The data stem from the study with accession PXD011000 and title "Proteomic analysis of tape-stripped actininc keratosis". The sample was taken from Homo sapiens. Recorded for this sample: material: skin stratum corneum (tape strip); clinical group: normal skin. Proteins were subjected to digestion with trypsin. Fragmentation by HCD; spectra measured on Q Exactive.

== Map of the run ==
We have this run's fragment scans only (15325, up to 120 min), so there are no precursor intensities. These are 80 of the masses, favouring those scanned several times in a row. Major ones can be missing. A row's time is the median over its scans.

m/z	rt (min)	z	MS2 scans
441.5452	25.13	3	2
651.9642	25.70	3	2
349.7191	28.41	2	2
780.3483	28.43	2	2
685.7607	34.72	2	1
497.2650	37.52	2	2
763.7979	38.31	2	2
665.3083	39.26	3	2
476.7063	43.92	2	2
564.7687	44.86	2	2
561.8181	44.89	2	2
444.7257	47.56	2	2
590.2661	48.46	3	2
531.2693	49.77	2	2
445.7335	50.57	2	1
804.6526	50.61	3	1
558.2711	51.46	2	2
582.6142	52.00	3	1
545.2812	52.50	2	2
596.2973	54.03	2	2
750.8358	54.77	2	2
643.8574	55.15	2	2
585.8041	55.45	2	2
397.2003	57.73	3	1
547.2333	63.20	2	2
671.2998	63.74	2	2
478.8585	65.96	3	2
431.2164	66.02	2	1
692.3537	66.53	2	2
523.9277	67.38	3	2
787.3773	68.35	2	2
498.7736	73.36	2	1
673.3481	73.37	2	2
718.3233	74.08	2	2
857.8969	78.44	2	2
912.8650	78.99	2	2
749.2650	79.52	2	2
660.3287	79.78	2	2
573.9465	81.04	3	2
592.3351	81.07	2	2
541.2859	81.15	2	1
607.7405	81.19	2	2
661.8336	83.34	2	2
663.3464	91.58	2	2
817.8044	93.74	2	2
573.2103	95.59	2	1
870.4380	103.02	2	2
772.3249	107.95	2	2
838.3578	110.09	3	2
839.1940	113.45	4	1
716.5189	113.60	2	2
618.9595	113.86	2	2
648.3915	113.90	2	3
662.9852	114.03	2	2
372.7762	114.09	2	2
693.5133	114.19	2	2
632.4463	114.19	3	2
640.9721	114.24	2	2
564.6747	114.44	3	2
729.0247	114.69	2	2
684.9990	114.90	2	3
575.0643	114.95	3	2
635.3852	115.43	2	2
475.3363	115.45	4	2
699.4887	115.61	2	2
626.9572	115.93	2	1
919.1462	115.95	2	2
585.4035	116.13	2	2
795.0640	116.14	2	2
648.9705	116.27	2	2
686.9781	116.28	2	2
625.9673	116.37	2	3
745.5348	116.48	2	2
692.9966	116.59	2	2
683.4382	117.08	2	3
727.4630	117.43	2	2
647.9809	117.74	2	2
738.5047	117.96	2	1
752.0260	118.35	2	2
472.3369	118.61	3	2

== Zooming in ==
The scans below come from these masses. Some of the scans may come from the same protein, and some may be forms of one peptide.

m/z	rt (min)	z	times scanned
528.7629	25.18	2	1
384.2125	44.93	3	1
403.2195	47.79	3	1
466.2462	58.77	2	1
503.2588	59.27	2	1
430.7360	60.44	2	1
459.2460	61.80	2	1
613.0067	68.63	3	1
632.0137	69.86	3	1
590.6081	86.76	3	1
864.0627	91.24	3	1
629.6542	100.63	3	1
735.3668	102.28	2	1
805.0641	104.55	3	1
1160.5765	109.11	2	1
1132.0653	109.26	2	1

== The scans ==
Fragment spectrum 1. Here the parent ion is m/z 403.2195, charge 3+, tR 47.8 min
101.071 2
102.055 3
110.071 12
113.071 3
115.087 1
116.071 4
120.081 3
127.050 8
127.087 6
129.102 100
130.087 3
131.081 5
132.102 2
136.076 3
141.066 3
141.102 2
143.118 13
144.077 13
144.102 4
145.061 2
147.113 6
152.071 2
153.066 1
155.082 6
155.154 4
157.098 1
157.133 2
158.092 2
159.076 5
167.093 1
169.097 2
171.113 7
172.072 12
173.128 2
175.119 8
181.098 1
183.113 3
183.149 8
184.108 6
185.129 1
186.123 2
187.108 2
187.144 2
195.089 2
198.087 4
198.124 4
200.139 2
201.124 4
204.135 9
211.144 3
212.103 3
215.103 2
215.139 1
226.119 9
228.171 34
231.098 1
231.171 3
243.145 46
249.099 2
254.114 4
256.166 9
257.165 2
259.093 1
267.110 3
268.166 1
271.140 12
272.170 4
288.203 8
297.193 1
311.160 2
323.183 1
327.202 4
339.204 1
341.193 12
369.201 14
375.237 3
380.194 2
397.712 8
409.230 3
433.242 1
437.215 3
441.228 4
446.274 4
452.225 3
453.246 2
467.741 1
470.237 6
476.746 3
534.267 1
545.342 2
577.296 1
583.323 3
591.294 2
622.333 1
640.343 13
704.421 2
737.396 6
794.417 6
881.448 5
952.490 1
Candidates, best first:
  [+57.0215]-VVASGPGLEHGK (85%)
  something unlisted (15%)
Source protein: Filamin-B (FLNB, O75369)
Marked peaks:
mz,ion
102.055,E immonium
110.071,H immonium
127.050,SG-H2O internal
127.087,GP-CO internal
129.102,a1
130.087,y1-NH3
131.081,AS-CO internal
141.066,AS-H2O internal
143.118,VA-CO internal
145.061,SG internal
147.113,y1
155.082,GP internal
157.098,b1
159.076,AS internal
167.093,HG-CO internal
171.113,VA internal
186.123,y2-H2O
187.108,y2-NH3
195.089,HG internal
204.135,y2
212.103,GPG internal
228.171,a2
249.099,EH-H2O internal
256.166,b2
267.110,EH internal
268.166,PGL internal
323.183,y3-H2O
327.202,b3
341.193,y3
369.201,y7^2+
380.194,LEH internal
397.712,y8^2+
437.215,GLEH internal
441.228,y9^2+
452.225,y4-H2O
453.246,b5-H2O
467.741,y10-H2O^2+
470.237,y4
476.746,y10^2+
534.267,PGLEH internal
583.323,y5
591.294,PGLEHG internal
622.333,y6-H2O
640.343,y6
737.396,y7
794.417,y8
881.448,y9
952.490,y10

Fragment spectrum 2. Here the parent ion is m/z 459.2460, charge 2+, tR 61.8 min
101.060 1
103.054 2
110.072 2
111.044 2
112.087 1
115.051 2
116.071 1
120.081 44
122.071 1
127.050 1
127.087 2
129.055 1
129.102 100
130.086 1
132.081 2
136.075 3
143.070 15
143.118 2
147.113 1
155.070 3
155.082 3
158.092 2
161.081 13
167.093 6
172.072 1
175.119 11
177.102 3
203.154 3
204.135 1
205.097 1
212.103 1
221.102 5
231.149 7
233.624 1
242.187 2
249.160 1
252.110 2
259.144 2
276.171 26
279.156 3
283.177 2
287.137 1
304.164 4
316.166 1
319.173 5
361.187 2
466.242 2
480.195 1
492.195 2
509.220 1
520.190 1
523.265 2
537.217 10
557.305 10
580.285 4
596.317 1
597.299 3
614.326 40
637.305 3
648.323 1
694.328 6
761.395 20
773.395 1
Candidates, best first:
  [+57.0215]-VFGPGVER (85%)
  something unlisted (15%)
Source protein: Filamin-B (FLNB, O75369)
Marked peaks:
mz,ion
112.087,R-NH3 immonium
120.081,F immonium
127.087,GP-CO internal
129.102,a1
155.082,GP internal
158.092,y1-NH3
175.119,y1
177.102,FG-CO internal
205.097,FG internal
212.103,GPG internal
276.171,a2
279.156,y5^2+
287.137,y2-NH3
304.164,b2
361.187,b3
557.305,y5
596.317,b6-H2O
597.299,y6-NH3
614.326,b6
761.395,y7

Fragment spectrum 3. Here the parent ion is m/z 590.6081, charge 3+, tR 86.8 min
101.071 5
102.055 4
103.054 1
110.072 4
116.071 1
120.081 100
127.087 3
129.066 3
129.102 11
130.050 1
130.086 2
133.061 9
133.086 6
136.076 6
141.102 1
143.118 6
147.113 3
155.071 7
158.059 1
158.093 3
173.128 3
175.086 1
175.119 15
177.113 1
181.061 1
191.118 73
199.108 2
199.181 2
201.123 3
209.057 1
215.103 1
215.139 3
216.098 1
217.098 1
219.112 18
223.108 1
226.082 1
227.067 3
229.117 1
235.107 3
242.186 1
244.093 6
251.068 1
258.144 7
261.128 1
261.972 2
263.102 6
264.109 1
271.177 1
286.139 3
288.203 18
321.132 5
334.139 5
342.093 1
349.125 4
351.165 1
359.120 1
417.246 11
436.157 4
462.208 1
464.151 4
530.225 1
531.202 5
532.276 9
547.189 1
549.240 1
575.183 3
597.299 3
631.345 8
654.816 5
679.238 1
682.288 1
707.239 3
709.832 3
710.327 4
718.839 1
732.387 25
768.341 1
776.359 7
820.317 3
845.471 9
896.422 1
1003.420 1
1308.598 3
Candidates, best first:
  AFDQDGD[-18.0106]GHITVDELR (80%)
  AFDQD[-18.0106]GDGHITVDELR (5%)
  something unlisted (15%)
The peaks do not settle the modification site.
Source protein: Calmodulin-like protein 5 (CALML5, Q9NZT1)
Marked peaks, taking the likeliest candidate:
mz,ion
101.071,Q immonium
102.055,E immonium
110.072,H immonium
120.081,F immonium
158.093,y1-NH3
173.128,TV-CO internal
175.119,y1
191.118,a2
201.123,TV internal
215.103,VD internal
215.139,IT internal
216.098,DQ-CO internal
219.112,b2
235.107,FD-CO internal
244.093,DQ internal
263.102,FD internal
271.177,y2-NH3
288.203,y2
334.139,b3
349.125,GD[-18.0106]GH internal
359.120,DQD internal
417.246,y3
532.276,y4
597.299,y11^2+
631.345,y5
654.816,y12^2+
709.832,y13-H2O^2+
710.327,y13-NH3^2+
718.839,y13^2+
732.387,y6
776.359,y14^2+
845.471,y7

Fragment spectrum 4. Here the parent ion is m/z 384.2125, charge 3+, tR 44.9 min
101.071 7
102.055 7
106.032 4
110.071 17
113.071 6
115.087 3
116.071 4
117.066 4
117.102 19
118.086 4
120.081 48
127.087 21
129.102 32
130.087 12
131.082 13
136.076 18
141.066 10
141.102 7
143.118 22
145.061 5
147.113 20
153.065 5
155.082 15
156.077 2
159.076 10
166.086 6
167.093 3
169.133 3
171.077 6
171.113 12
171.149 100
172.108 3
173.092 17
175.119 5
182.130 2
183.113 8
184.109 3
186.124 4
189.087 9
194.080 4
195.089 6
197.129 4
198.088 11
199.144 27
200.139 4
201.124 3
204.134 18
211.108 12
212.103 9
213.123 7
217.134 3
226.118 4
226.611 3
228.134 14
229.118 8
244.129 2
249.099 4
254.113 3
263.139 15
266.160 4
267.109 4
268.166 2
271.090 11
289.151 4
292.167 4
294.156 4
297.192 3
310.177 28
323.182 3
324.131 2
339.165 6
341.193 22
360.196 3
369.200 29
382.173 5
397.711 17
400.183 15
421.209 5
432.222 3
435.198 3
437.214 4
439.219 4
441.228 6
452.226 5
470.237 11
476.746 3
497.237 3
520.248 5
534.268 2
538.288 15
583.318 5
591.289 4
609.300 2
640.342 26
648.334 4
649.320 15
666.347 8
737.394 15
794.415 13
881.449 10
Relative to scan 1, the neutral mass is about 57.02 Da lighter. Shared peaks include that scan's y6, y7, y7^2+, y8, y8^2+, y9, y9^2+ and y10^2+. Moved by the same mass: that scan's b2 to 199.144.
Candidates, best first:
  VVASGPGLEHGK (99%)
Source protein: Filamin-B (FLNB, O75369)
Marked peaks:
mz,ion
102.055,E immonium
110.071,H immonium
129.102,y1-H2O
130.087,y1-NH3
147.113,y1
171.149,a2
186.124,y2-H2O
199.144,b2
204.134,y2
212.103,GPG internal
268.166,PGL internal
292.167,y5^2+
323.182,y3-H2O
324.131,EHG internal
341.193,y3
360.196,y7-H2O^2+
369.200,y7^2+
397.711,y8^2+
432.222,y9-H2O^2+
437.214,GLEH internal
441.228,y9^2+
452.226,y4-H2O
470.237,y4
476.746,y10^2+
534.268,PGLEH internal
583.318,y5
591.289,PGLEHG internal
640.342,y6
737.394,y7
794.415,y8
881.449,y9

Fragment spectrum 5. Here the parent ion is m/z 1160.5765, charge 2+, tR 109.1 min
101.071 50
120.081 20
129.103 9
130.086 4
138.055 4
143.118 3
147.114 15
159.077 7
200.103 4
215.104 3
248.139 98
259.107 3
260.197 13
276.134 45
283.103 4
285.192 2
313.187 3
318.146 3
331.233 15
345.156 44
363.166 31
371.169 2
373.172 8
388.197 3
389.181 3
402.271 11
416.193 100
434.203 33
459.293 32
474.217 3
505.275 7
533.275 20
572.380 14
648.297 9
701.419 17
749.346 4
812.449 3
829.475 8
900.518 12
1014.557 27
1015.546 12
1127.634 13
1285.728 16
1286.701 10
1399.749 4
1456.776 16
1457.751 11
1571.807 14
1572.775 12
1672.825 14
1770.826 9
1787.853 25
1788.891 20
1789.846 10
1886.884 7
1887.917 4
Candidates, best first:
  [+57.0215]-AFSAVDTDGNGTINAQELGAALK (70%)
  something unlisted (30%)
Source protein: Calmodulin-like protein 5 (CALML5, Q9NZT1), if the peptide is right
Marked peaks:
mz,ion
101.071,a1
120.081,F immonium
129.103,y1-H2O
130.086,y1-NH3
147.114,y1
159.077,SA internal
200.103,AQ internal
215.104,VD internal
248.139,a2
260.197,y2
276.134,b2
313.187,LGAA internal
331.233,y3
345.156,b3-H2O
363.166,b3
373.172,SAVD internal
402.271,y4
416.193,b4-H2O
434.203,b4
459.293,y5
505.275,a5
533.275,b5
572.380,y6
648.297,b6
701.419,y7
749.346,b7
812.449,y8-NH3
829.475,y8
900.518,y9
1014.557,y10
1127.634,y11
1285.728,y13
1399.749,y14
1456.776,y15
1571.807,y16
1672.825,y17
1770.826,y18-NH3
1787.853,y18

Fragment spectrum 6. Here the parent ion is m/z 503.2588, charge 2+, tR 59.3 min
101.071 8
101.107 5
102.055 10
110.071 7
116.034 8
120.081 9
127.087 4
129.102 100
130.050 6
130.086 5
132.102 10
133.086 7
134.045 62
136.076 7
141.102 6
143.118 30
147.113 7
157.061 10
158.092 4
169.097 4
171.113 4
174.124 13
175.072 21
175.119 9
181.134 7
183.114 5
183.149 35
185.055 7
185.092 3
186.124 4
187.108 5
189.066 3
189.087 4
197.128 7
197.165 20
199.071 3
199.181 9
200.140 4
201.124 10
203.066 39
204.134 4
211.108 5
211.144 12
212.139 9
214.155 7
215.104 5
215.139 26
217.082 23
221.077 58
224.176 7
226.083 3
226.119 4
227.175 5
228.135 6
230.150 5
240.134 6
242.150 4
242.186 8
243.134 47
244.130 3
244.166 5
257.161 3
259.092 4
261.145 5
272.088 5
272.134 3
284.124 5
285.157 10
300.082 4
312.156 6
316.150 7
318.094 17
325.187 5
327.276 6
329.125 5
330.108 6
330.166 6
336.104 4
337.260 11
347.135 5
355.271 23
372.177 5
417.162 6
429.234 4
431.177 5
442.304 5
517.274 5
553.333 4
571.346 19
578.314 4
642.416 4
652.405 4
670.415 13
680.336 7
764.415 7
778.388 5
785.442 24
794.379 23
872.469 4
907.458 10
Candidates, best first:
  KLISEVDSD (99%)
Source protein: Calmodulin-like protein 5 (CALML5, Q9NZT1)
Marked peaks:
mz,ion
101.107,a1
102.055,E immonium
116.034,y1-H2O
134.045,y1
203.066,y2-H2O
221.077,y2
224.176,b2-H2O
242.186,b2
312.156,ISE-H2O internal
316.150,SEV internal
318.094,y3-H2O
327.276,a3
330.166,ISE internal
336.104,y3
337.260,b3-H2O
355.271,b3
417.162,y4-H2O
429.234,ISEV internal
431.177,SEVD internal
442.304,b4
553.333,b5-H2O
571.346,b5
642.416,a6
652.405,b6-H2O
670.415,b6
785.442,b7
872.469,b8

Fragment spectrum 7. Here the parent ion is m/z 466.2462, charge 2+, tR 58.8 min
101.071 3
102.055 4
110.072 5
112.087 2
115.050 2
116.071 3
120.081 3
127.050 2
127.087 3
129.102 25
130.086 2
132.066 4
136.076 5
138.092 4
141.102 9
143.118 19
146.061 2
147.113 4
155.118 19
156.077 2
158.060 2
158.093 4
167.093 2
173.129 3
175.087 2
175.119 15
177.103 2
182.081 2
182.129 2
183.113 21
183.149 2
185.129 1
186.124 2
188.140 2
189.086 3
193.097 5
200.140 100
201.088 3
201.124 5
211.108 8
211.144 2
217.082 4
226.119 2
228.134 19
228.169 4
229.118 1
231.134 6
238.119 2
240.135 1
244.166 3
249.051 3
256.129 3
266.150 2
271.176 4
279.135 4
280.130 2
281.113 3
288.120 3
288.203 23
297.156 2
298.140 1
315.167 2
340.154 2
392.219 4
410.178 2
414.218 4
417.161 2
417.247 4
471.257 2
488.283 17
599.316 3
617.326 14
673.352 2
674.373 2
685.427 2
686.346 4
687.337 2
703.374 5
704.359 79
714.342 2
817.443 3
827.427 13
Candidates, best first:
  NLSEAQ[+0.9840]LR (99%)
Source protein: Calmodulin-like protein 5 (CALML5, Q9NZT1)
Marked peaks:
mz,ion
102.055,E immonium
112.087,R-NH3 immonium
158.093,y1-NH3
173.129,LS-CO internal
175.119,y1
183.113,LS-H2O internal
189.086,SE-CO internal
200.140,a2
201.088,EA internal
201.124,LS internal
211.108,b2-NH3
217.082,SE internal
228.134,b2
271.176,y2-NH3
288.120,SEA internal
288.203,y2
297.156,b3-H2O
298.140,b3-NH3
315.167,b3
417.161,SEAQ[+0.9840] internal
417.247,y3
471.257,y4-NH3
488.283,y4
599.316,y5-H2O
617.326,y5
686.346,y6-H2O
687.337,y6-NH3
704.359,y6
817.443,y7

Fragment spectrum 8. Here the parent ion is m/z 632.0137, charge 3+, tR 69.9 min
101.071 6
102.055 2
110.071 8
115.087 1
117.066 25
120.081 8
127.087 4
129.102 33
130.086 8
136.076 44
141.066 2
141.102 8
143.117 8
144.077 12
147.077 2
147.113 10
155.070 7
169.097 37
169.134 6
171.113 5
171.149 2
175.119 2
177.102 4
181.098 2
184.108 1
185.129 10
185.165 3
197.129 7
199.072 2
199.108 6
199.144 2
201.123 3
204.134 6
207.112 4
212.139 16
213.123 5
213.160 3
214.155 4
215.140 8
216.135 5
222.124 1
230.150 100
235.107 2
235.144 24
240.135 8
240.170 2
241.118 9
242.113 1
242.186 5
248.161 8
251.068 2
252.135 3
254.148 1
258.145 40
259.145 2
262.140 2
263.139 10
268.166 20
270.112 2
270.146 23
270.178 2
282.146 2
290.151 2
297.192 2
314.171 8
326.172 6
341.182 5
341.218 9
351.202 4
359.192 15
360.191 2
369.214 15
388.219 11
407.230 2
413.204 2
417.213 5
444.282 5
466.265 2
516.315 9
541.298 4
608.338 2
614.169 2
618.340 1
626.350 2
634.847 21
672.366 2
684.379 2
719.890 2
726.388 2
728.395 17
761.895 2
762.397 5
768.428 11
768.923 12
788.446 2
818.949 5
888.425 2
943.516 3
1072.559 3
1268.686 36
Candidates, best first:
  [+57.0215]-SLTPAVPVESKPDKPSGK (70%)
  something unlisted (30%)
Source protein: Calpastatin (CAST, P20810), if the peptide is right
Marked peaks:
mz,ion
102.055,E immonium
117.066,a1
129.102,y1-H2O
130.086,y1-NH3
141.102,PA-CO internal
143.117,AV-CO internal
147.113,y1
169.097,PA internal
169.134,VP-CO internal
171.113,AV internal
181.098,TP-H2O internal
197.129,VP internal
199.108,TP internal
204.134,y2
215.140,LT internal
216.135,SK internal
230.150,a2
240.135,b2-H2O
242.113,PSG internal
252.135,TPA-H2O internal
258.145,b2
268.166,PAV internal
270.146,TPA internal
326.172,PVE internal
341.182,b3-H2O
359.192,b3
369.214,TPAV internal
388.219,y4
413.204,PVES internal
516.315,y5
541.298,PVESK internal
608.338,b6-H2O
626.350,b6
634.847,y12^2+
684.379,y13^2+
728.395,y7
768.428,y15^2+
768.923,y15^2+ iso1
818.949,y16^2+
943.516,y9
1072.559,y10
1268.686,y12

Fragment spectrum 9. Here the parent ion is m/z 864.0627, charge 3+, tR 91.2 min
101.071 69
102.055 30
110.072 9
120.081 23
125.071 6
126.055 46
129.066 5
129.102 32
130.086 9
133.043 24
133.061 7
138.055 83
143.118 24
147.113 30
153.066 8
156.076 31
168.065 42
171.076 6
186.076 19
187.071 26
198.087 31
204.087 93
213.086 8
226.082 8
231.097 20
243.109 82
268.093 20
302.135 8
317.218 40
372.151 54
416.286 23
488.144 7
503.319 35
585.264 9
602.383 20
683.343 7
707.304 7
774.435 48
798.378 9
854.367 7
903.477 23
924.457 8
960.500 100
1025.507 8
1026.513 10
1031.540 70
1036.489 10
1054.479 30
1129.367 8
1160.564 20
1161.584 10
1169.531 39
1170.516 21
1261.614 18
Candidates, best first:
  [+57.0215]-ANEPTHFTVDC[+57.0215]TEAGEGDVSVGIK (55%)
  something unlisted (45%)
Source protein: Filamin-B (FLNB, O75369), if the peptide is right
Marked peaks:
mz,ion
101.071,a1
102.055,E immonium
110.072,H immonium
120.081,F immonium
129.066,b1
129.102,y1-H2O
130.086,y1-NH3
133.043,C(cam) immonium
147.113,y1
187.071,GE internal
213.086,TE-H2O internal
226.082,b2-NH3
231.097,TE internal
243.109,b2
302.135,TEA internal
317.218,y3
372.151,b3
416.286,y4
503.319,y5
585.264,b10^2+
602.383,y6
707.304,b6
774.435,y8
903.477,y9
960.500,y10
1031.540,y11
1036.489,b9-H2O
1169.531,b10
1261.614,y13

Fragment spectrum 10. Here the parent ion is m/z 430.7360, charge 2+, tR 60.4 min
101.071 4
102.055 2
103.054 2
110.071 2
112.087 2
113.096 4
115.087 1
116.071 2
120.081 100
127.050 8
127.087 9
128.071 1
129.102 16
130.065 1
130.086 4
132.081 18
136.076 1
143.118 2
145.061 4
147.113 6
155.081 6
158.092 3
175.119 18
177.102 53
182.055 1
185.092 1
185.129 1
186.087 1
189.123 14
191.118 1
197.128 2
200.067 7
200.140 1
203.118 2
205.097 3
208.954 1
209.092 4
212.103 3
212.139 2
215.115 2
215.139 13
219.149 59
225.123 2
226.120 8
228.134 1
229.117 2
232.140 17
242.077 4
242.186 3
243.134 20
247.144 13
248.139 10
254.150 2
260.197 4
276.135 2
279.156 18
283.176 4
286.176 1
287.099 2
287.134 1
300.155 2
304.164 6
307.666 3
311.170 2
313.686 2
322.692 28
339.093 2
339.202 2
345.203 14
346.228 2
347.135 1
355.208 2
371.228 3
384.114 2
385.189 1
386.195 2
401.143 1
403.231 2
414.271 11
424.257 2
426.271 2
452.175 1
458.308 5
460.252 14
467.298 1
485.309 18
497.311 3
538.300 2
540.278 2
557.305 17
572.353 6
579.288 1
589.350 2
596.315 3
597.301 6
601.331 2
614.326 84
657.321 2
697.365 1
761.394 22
Compared with scan 2, the neutral mass is about 57.02 Da lighter. Shared peaks include scan 2's y1, y5^2+ and y7. Shifted by that mass: that scan's b2 to 247.144, b3 to 304.164, b6 to 557.305.
Candidates, best first:
  VFGPGVER (99%)
Source protein: Filamin-B (FLNB, O75369)
Marked peaks:
mz,ion
102.055,E immonium
112.087,R-NH3 immonium
120.081,F immonium
127.087,GP-CO internal
155.081,GP internal
158.092,y1-NH3
175.119,y1
177.102,FG-CO internal
205.097,FG internal
212.103,GPG internal
219.149,a2
229.117,VE internal
247.144,b2
254.150,PGV internal
279.156,y5^2+
287.134,y2-NH3
304.164,b3
307.666,y6^2+
311.170,GPGV internal
403.231,y3
460.252,y4
540.278,y5-NH3
557.305,b6
596.315,y6-H2O
597.301,y6-NH3
614.326,y6
761.394,y7

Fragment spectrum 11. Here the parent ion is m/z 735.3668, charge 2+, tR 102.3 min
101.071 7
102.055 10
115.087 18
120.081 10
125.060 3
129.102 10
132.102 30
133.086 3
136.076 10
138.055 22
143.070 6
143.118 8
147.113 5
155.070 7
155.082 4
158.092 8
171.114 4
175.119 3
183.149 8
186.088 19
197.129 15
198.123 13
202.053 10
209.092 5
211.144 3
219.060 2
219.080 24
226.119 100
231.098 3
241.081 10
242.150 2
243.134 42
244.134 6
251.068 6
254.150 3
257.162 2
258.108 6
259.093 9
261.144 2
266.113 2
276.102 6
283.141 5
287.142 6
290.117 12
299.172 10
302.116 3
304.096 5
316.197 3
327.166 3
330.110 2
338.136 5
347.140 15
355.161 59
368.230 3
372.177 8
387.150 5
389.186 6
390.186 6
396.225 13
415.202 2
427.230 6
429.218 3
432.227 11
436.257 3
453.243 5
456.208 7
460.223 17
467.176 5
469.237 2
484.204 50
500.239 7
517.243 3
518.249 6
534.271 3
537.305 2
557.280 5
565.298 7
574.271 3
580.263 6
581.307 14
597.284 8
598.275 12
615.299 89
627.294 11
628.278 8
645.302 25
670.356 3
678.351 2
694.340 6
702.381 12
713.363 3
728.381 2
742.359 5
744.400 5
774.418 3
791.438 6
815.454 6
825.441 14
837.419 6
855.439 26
Candidates, best first:
  AM[+15.9949]AGLGQPLPQEEL (99%)
Source protein: Calmodulin-like protein 5 (CALML5, Q9NZT1)
Marked peaks:
mz,ion
101.071,Q immonium
102.055,E immonium
132.102,y1
155.082,b2-CH4SO
219.080,b2
226.119,b3-CH4SO
242.150,AGL internal
243.134,y2-H2O
261.144,y2
276.102,M[+15.9949]AG internal
283.141,b4-CH4SO
290.117,b3
299.172,LGQ internal
347.140,b4
355.161,PQE internal
372.177,y3-H2O
387.150,QEE internal
389.186,M[+15.9949]AGL internal
390.186,y3
396.225,b5-CH4SO
432.227,a5
436.257,QPLP internal
453.243,b6-CH4SO
460.223,b5
484.204,PQEE internal
500.239,y4-H2O
517.243,b6
518.249,y4
565.298,PLPQE internal
581.307,b7-CH4SO
597.284,y5-H2O
598.275,y5-NH3
615.299,y5
627.294,b7-H2O
628.278,b7-NH3
645.302,b7
694.340,PLPQEE internal
728.381,y6
742.359,b8
791.438,b9-CH4SO
825.441,y7
855.439,b9

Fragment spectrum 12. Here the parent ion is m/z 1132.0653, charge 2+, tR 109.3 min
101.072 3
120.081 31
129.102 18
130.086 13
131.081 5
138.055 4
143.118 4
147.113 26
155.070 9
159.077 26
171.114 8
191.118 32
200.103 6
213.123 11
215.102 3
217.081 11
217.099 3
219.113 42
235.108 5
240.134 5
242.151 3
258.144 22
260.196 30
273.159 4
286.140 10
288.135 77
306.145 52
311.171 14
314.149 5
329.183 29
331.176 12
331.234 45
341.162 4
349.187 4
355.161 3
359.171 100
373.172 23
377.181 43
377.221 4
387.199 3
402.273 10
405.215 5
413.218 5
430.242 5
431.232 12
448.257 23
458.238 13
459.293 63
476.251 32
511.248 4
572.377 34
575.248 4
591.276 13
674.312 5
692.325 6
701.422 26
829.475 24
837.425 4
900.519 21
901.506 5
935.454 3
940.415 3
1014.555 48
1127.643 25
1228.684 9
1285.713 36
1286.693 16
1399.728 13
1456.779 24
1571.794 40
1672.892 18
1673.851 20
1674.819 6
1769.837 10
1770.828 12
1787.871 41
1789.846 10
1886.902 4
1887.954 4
Candidates, best first:
  AFSAVDTDGNGTINAQELGAALK (99%)
Source protein: Calmodulin-like protein 5 (CALML5, Q9NZT1)
Marked peaks:
mz,ion
101.072,Q immonium
120.081,F immonium
129.102,y1-H2O
130.086,y1-NH3
131.081,SA-CO internal
143.118,AV-CO internal
147.113,y1
159.077,SA internal
171.114,AV internal
191.118,a2
200.103,AQ internal
215.102,VD internal
217.081,DT internal
217.099,FS-H2O internal
219.113,b2
235.108,FS internal
240.134,SAV-H2O internal
242.151,LGA internal
258.144,SAV internal
260.196,y2
286.140,AVD internal
288.135,b3-H2O
306.145,b3
311.171,TIN-H2O internal
329.183,TIN internal
331.234,y3
349.187,a4
359.171,b4-H2O
373.172,SAVD internal
377.181,b4
402.273,y4
405.215,FSAV internal
448.257,a5
458.238,b5-H2O
459.293,y5
476.251,b5
572.377,y6
591.276,b6
674.312,b7-H2O
692.325,b7
701.422,y7
829.475,y8
900.519,y9
935.454,y19-NH3^2+
1014.555,y10
1127.643,y11
1228.684,y12
1285.713,y13
1456.779,y15
1571.794,y16
1787.871,y18

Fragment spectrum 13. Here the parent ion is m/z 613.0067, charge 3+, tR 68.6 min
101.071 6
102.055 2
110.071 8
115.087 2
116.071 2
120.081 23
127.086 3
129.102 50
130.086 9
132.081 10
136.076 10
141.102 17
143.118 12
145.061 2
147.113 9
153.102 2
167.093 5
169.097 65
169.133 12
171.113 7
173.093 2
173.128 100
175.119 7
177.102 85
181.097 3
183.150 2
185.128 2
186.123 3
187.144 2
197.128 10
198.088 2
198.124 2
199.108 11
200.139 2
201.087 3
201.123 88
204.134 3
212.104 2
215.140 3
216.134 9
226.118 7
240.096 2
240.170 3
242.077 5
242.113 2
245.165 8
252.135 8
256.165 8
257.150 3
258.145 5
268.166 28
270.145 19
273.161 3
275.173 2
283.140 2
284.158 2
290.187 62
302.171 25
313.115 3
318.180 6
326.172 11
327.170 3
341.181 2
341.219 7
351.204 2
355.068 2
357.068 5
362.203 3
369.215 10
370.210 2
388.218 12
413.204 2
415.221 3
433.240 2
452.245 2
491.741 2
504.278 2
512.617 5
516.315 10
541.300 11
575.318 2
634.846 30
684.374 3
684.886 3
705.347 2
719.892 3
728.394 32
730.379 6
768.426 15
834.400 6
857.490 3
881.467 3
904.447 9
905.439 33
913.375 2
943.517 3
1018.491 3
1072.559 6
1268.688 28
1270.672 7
Candidates, best first:
  SLTPAVPVESKPDKPSGK (99%)
Source protein: Calpastatin (CAST, P20810)
Marked peaks:
mz,ion
102.055,E immonium
129.102,y1-H2O
130.086,y1-NH3
147.113,y1
173.128,a2
186.123,y2-H2O
201.123,b2
204.134,y2
242.113,PSG internal
252.135,TPA-H2O internal
268.166,PAV internal
270.145,TPA internal
284.158,b3-H2O
302.171,b3
326.172,PVE internal
341.181,KPD internal
369.215,TPAV internal
370.210,y4-H2O
388.218,y4
413.204,PVES internal
512.617,y15^3+
516.315,y5
541.300,PVESK internal
634.846,y12^2+
684.374,y13^2+
719.892,y14^2+
728.394,y7
768.426,y15^2+
943.517,y9
1072.559,y10
1268.688,y12

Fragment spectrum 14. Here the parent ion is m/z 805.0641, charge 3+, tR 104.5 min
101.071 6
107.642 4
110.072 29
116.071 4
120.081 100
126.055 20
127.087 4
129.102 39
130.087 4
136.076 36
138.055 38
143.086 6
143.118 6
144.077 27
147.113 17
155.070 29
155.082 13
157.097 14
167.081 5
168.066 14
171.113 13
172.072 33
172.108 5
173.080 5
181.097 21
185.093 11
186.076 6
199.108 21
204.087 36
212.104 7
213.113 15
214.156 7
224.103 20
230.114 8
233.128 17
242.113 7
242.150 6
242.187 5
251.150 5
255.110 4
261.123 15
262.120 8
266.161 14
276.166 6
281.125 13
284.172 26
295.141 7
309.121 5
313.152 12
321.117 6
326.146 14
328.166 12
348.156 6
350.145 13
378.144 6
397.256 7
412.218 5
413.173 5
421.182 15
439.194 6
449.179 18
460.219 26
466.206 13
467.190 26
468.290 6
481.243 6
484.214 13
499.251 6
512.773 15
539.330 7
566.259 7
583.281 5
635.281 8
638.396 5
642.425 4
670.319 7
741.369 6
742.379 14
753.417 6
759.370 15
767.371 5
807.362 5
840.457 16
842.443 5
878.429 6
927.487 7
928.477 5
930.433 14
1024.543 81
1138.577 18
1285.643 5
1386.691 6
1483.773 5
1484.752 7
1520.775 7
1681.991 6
Candidates, best first:
  [+57.0215]-GGPGSAVSPYPTFNPSSDVAALHK (75%)
  something unlisted (25%)
Source protein: Annexin A1 (ANXA1, P04083), if the peptide is right
Marked peaks:
mz,ion
110.072,H immonium
120.081,F immonium
127.087,GP-CO internal
129.102,y1-H2O
130.087,y1-NH3
136.076,Y immonium
143.118,AV-CO internal
144.077,a2
147.113,y1
155.082,GP internal
157.097,SP-CO internal
167.081,SP-H2O internal
171.113,AV internal
172.072,b2
181.097,PT-H2O internal
185.093,SP internal
199.108,PT internal
212.104,NP internal
224.103,PGS-H2O internal
233.128,PY-CO internal
242.113,PGS internal
242.150,VAA internal
251.150,LH internal
261.123,PY internal
262.120,FN internal
266.161,y2-H2O
284.172,y2
313.152,PGSA internal
326.146,b4
348.156,SPY internal
397.256,y3
412.218,y8-NH3^2+
413.173,b5
460.219,PTFN internal
466.206,b6-H2O
468.290,y4
484.214,b6
499.251,PGSAVS internal
512.773,y10^2+
539.330,y5
583.281,b7
638.396,y6
670.319,b8
742.379,y14^2+
753.417,y7
767.371,b9
840.457,y8
927.487,y9
930.433,b10
1024.543,y10
1138.577,y11
1285.643,y12
1386.691,y13
1483.773,y14

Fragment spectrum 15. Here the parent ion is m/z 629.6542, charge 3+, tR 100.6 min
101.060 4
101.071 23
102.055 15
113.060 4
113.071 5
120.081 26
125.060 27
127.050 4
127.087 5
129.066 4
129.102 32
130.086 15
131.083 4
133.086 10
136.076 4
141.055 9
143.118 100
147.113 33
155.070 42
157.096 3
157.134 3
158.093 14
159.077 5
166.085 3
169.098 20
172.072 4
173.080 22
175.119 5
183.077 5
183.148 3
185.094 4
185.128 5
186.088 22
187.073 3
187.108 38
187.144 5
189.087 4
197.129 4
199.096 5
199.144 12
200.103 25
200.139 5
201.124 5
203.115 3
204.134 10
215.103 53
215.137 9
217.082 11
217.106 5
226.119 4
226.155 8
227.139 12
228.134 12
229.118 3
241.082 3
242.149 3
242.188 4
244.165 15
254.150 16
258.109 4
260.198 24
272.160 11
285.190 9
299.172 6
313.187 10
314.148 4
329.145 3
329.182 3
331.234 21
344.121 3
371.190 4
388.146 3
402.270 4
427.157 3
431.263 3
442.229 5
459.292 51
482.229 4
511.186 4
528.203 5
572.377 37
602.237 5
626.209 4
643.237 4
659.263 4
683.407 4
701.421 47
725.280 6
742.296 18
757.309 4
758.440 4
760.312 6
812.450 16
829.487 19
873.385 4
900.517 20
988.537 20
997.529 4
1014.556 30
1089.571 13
Relative to scan 12, this peptide measures about 376.18 Da lighter. The peaks in common include that scan's y3, y4, y5, y6, y7, y8, y9 and y10. Moved by the same mass: scan 12's b6 to 215.103 (b2 here).
Candidates, best first:
  VDTDGNGTINAQELGAALK (99%)
Source protein: Calmodulin-like protein 5 (CALML5, Q9NZT1)
Marked peaks:
mz,ion
101.071,Q immonium
102.055,E immonium
129.102,y1-H2O
130.086,y1-NH3
147.113,y1
187.108,a2
200.103,GAA internal
215.103,b2
242.149,LGA internal
242.188,y2-H2O
254.150,GTI-H2O internal
260.198,y2
272.160,GTI internal
299.172,INA internal
313.187,LGAA internal
314.148,NAQ internal
329.145,AQE internal
329.182,TIN internal
331.234,y3
344.121,DGNG internal
371.190,QEL internal
388.146,TDGN internal
402.270,y4
442.229,AQEL internal
459.292,y5
572.377,y6
602.237,b6
659.263,b7
683.407,y7-H2O
701.421,y7
742.296,b8-H2O
760.312,b8
812.450,y8-NH3
829.487,y8
873.385,b9
900.517,y9
997.529,y10-NH3
1014.556,y10

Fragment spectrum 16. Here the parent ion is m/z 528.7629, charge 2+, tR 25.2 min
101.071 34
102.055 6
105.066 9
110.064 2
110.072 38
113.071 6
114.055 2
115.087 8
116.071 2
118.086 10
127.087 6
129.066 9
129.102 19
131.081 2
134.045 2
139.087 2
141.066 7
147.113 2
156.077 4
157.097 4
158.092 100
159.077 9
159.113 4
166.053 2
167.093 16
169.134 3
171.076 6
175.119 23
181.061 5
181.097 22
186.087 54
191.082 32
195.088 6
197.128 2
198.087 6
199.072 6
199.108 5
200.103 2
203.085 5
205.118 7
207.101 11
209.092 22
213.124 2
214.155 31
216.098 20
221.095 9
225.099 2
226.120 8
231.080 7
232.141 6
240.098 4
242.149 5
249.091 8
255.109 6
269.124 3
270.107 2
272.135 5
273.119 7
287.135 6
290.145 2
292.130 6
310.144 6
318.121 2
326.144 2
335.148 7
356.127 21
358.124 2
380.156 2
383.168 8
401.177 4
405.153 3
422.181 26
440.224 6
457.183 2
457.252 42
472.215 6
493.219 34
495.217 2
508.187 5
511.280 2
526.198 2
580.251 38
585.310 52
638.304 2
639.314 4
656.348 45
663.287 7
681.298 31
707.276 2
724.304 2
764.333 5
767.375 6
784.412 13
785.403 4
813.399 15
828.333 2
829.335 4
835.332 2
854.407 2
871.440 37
Candidates, best first:
  [+57.0215]-GASQAGAPQGR (65%)
  something unlisted (35%)
Source protein: Gelsolin (GSN, P06396), if the peptide is right
Marked peaks:
mz,ion
101.071,Q immonium
158.092,a2
175.119,y1
186.087,b2
200.103,AGA internal
226.120,GAP internal
232.141,y2
255.109,b3-H2O
269.124,ASQ-H2O internal
273.119,b3
287.135,ASQ internal
383.168,b4-H2O
401.177,b4
440.224,y4-NH3
457.252,y4
472.215,b5
585.310,y6
656.348,y7
767.375,y8-NH3
784.412,y8
854.407,y9-NH3
871.440,y9

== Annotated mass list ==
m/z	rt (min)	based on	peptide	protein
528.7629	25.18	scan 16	[+57.0215]-GASQAGAPQGR (uncertain)	GSN, if the peptide is right
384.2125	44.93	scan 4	VVASGPGLEHGK	FLNB
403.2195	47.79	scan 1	[+57.0215]-VVASGPGLEHGK	FLNB
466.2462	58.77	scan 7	NLSEAQ[+0.9840]LR	CALML5
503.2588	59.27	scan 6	KLISEVDSD	CALML5
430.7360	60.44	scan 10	VFGPGVER	FLNB
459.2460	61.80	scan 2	[+57.0215]-VFGPGVER	FLNB
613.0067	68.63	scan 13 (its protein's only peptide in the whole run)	SLTPAVPVESKPDKPSGK	CAST (rests on one peptide)
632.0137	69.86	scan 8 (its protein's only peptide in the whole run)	[+57.0215]-SLTPAVPVESKPDKPSGK (uncertain)	CAST, if the peptide is right (rests on one peptide)
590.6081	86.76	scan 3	AFDQDGD[-18.0106]GHITVDELR (site uncertain)	CALML5
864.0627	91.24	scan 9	[+57.0215]-ANEPTHFTVDC[+57.0215]TEAGEGDVSVGIK (uncertain)	FLNB, if the peptide is right
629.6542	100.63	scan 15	VDTDGNGTINAQELGAALK	CALML5
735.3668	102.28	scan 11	AM[+15.9949]AGLGQPLPQEEL	CALML5
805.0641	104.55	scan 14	[+57.0215]-GGPGSAVSPYPTFNPSSDVAALHK (uncertain)	ANXA1, if the peptide is right
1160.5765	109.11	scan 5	[+57.0215]-AFSAVDTDGNGTINAQELGAALK (uncertain)	CALML5, if the peptide is right
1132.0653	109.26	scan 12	AFSAVDTDGNGTINAQELGAALK	CALML5

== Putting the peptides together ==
- Scans 1, 2, 4 and 10: 2 peptides of Filamin-B (FLNB, O75369). These scans cover residues 747-754 and 1136-1147 of its 2602 residues. Scan 9 may belong here too.
- Scans 3, 6, 7, 11, 12 and 15: 6 peptides of Calmodulin-like protein 5 (CALML5, Q9NZT1). These scans cover residues 16-38, 43-59, 89-104 and 106-119 of its 146 residues. Scan 5 may belong here too.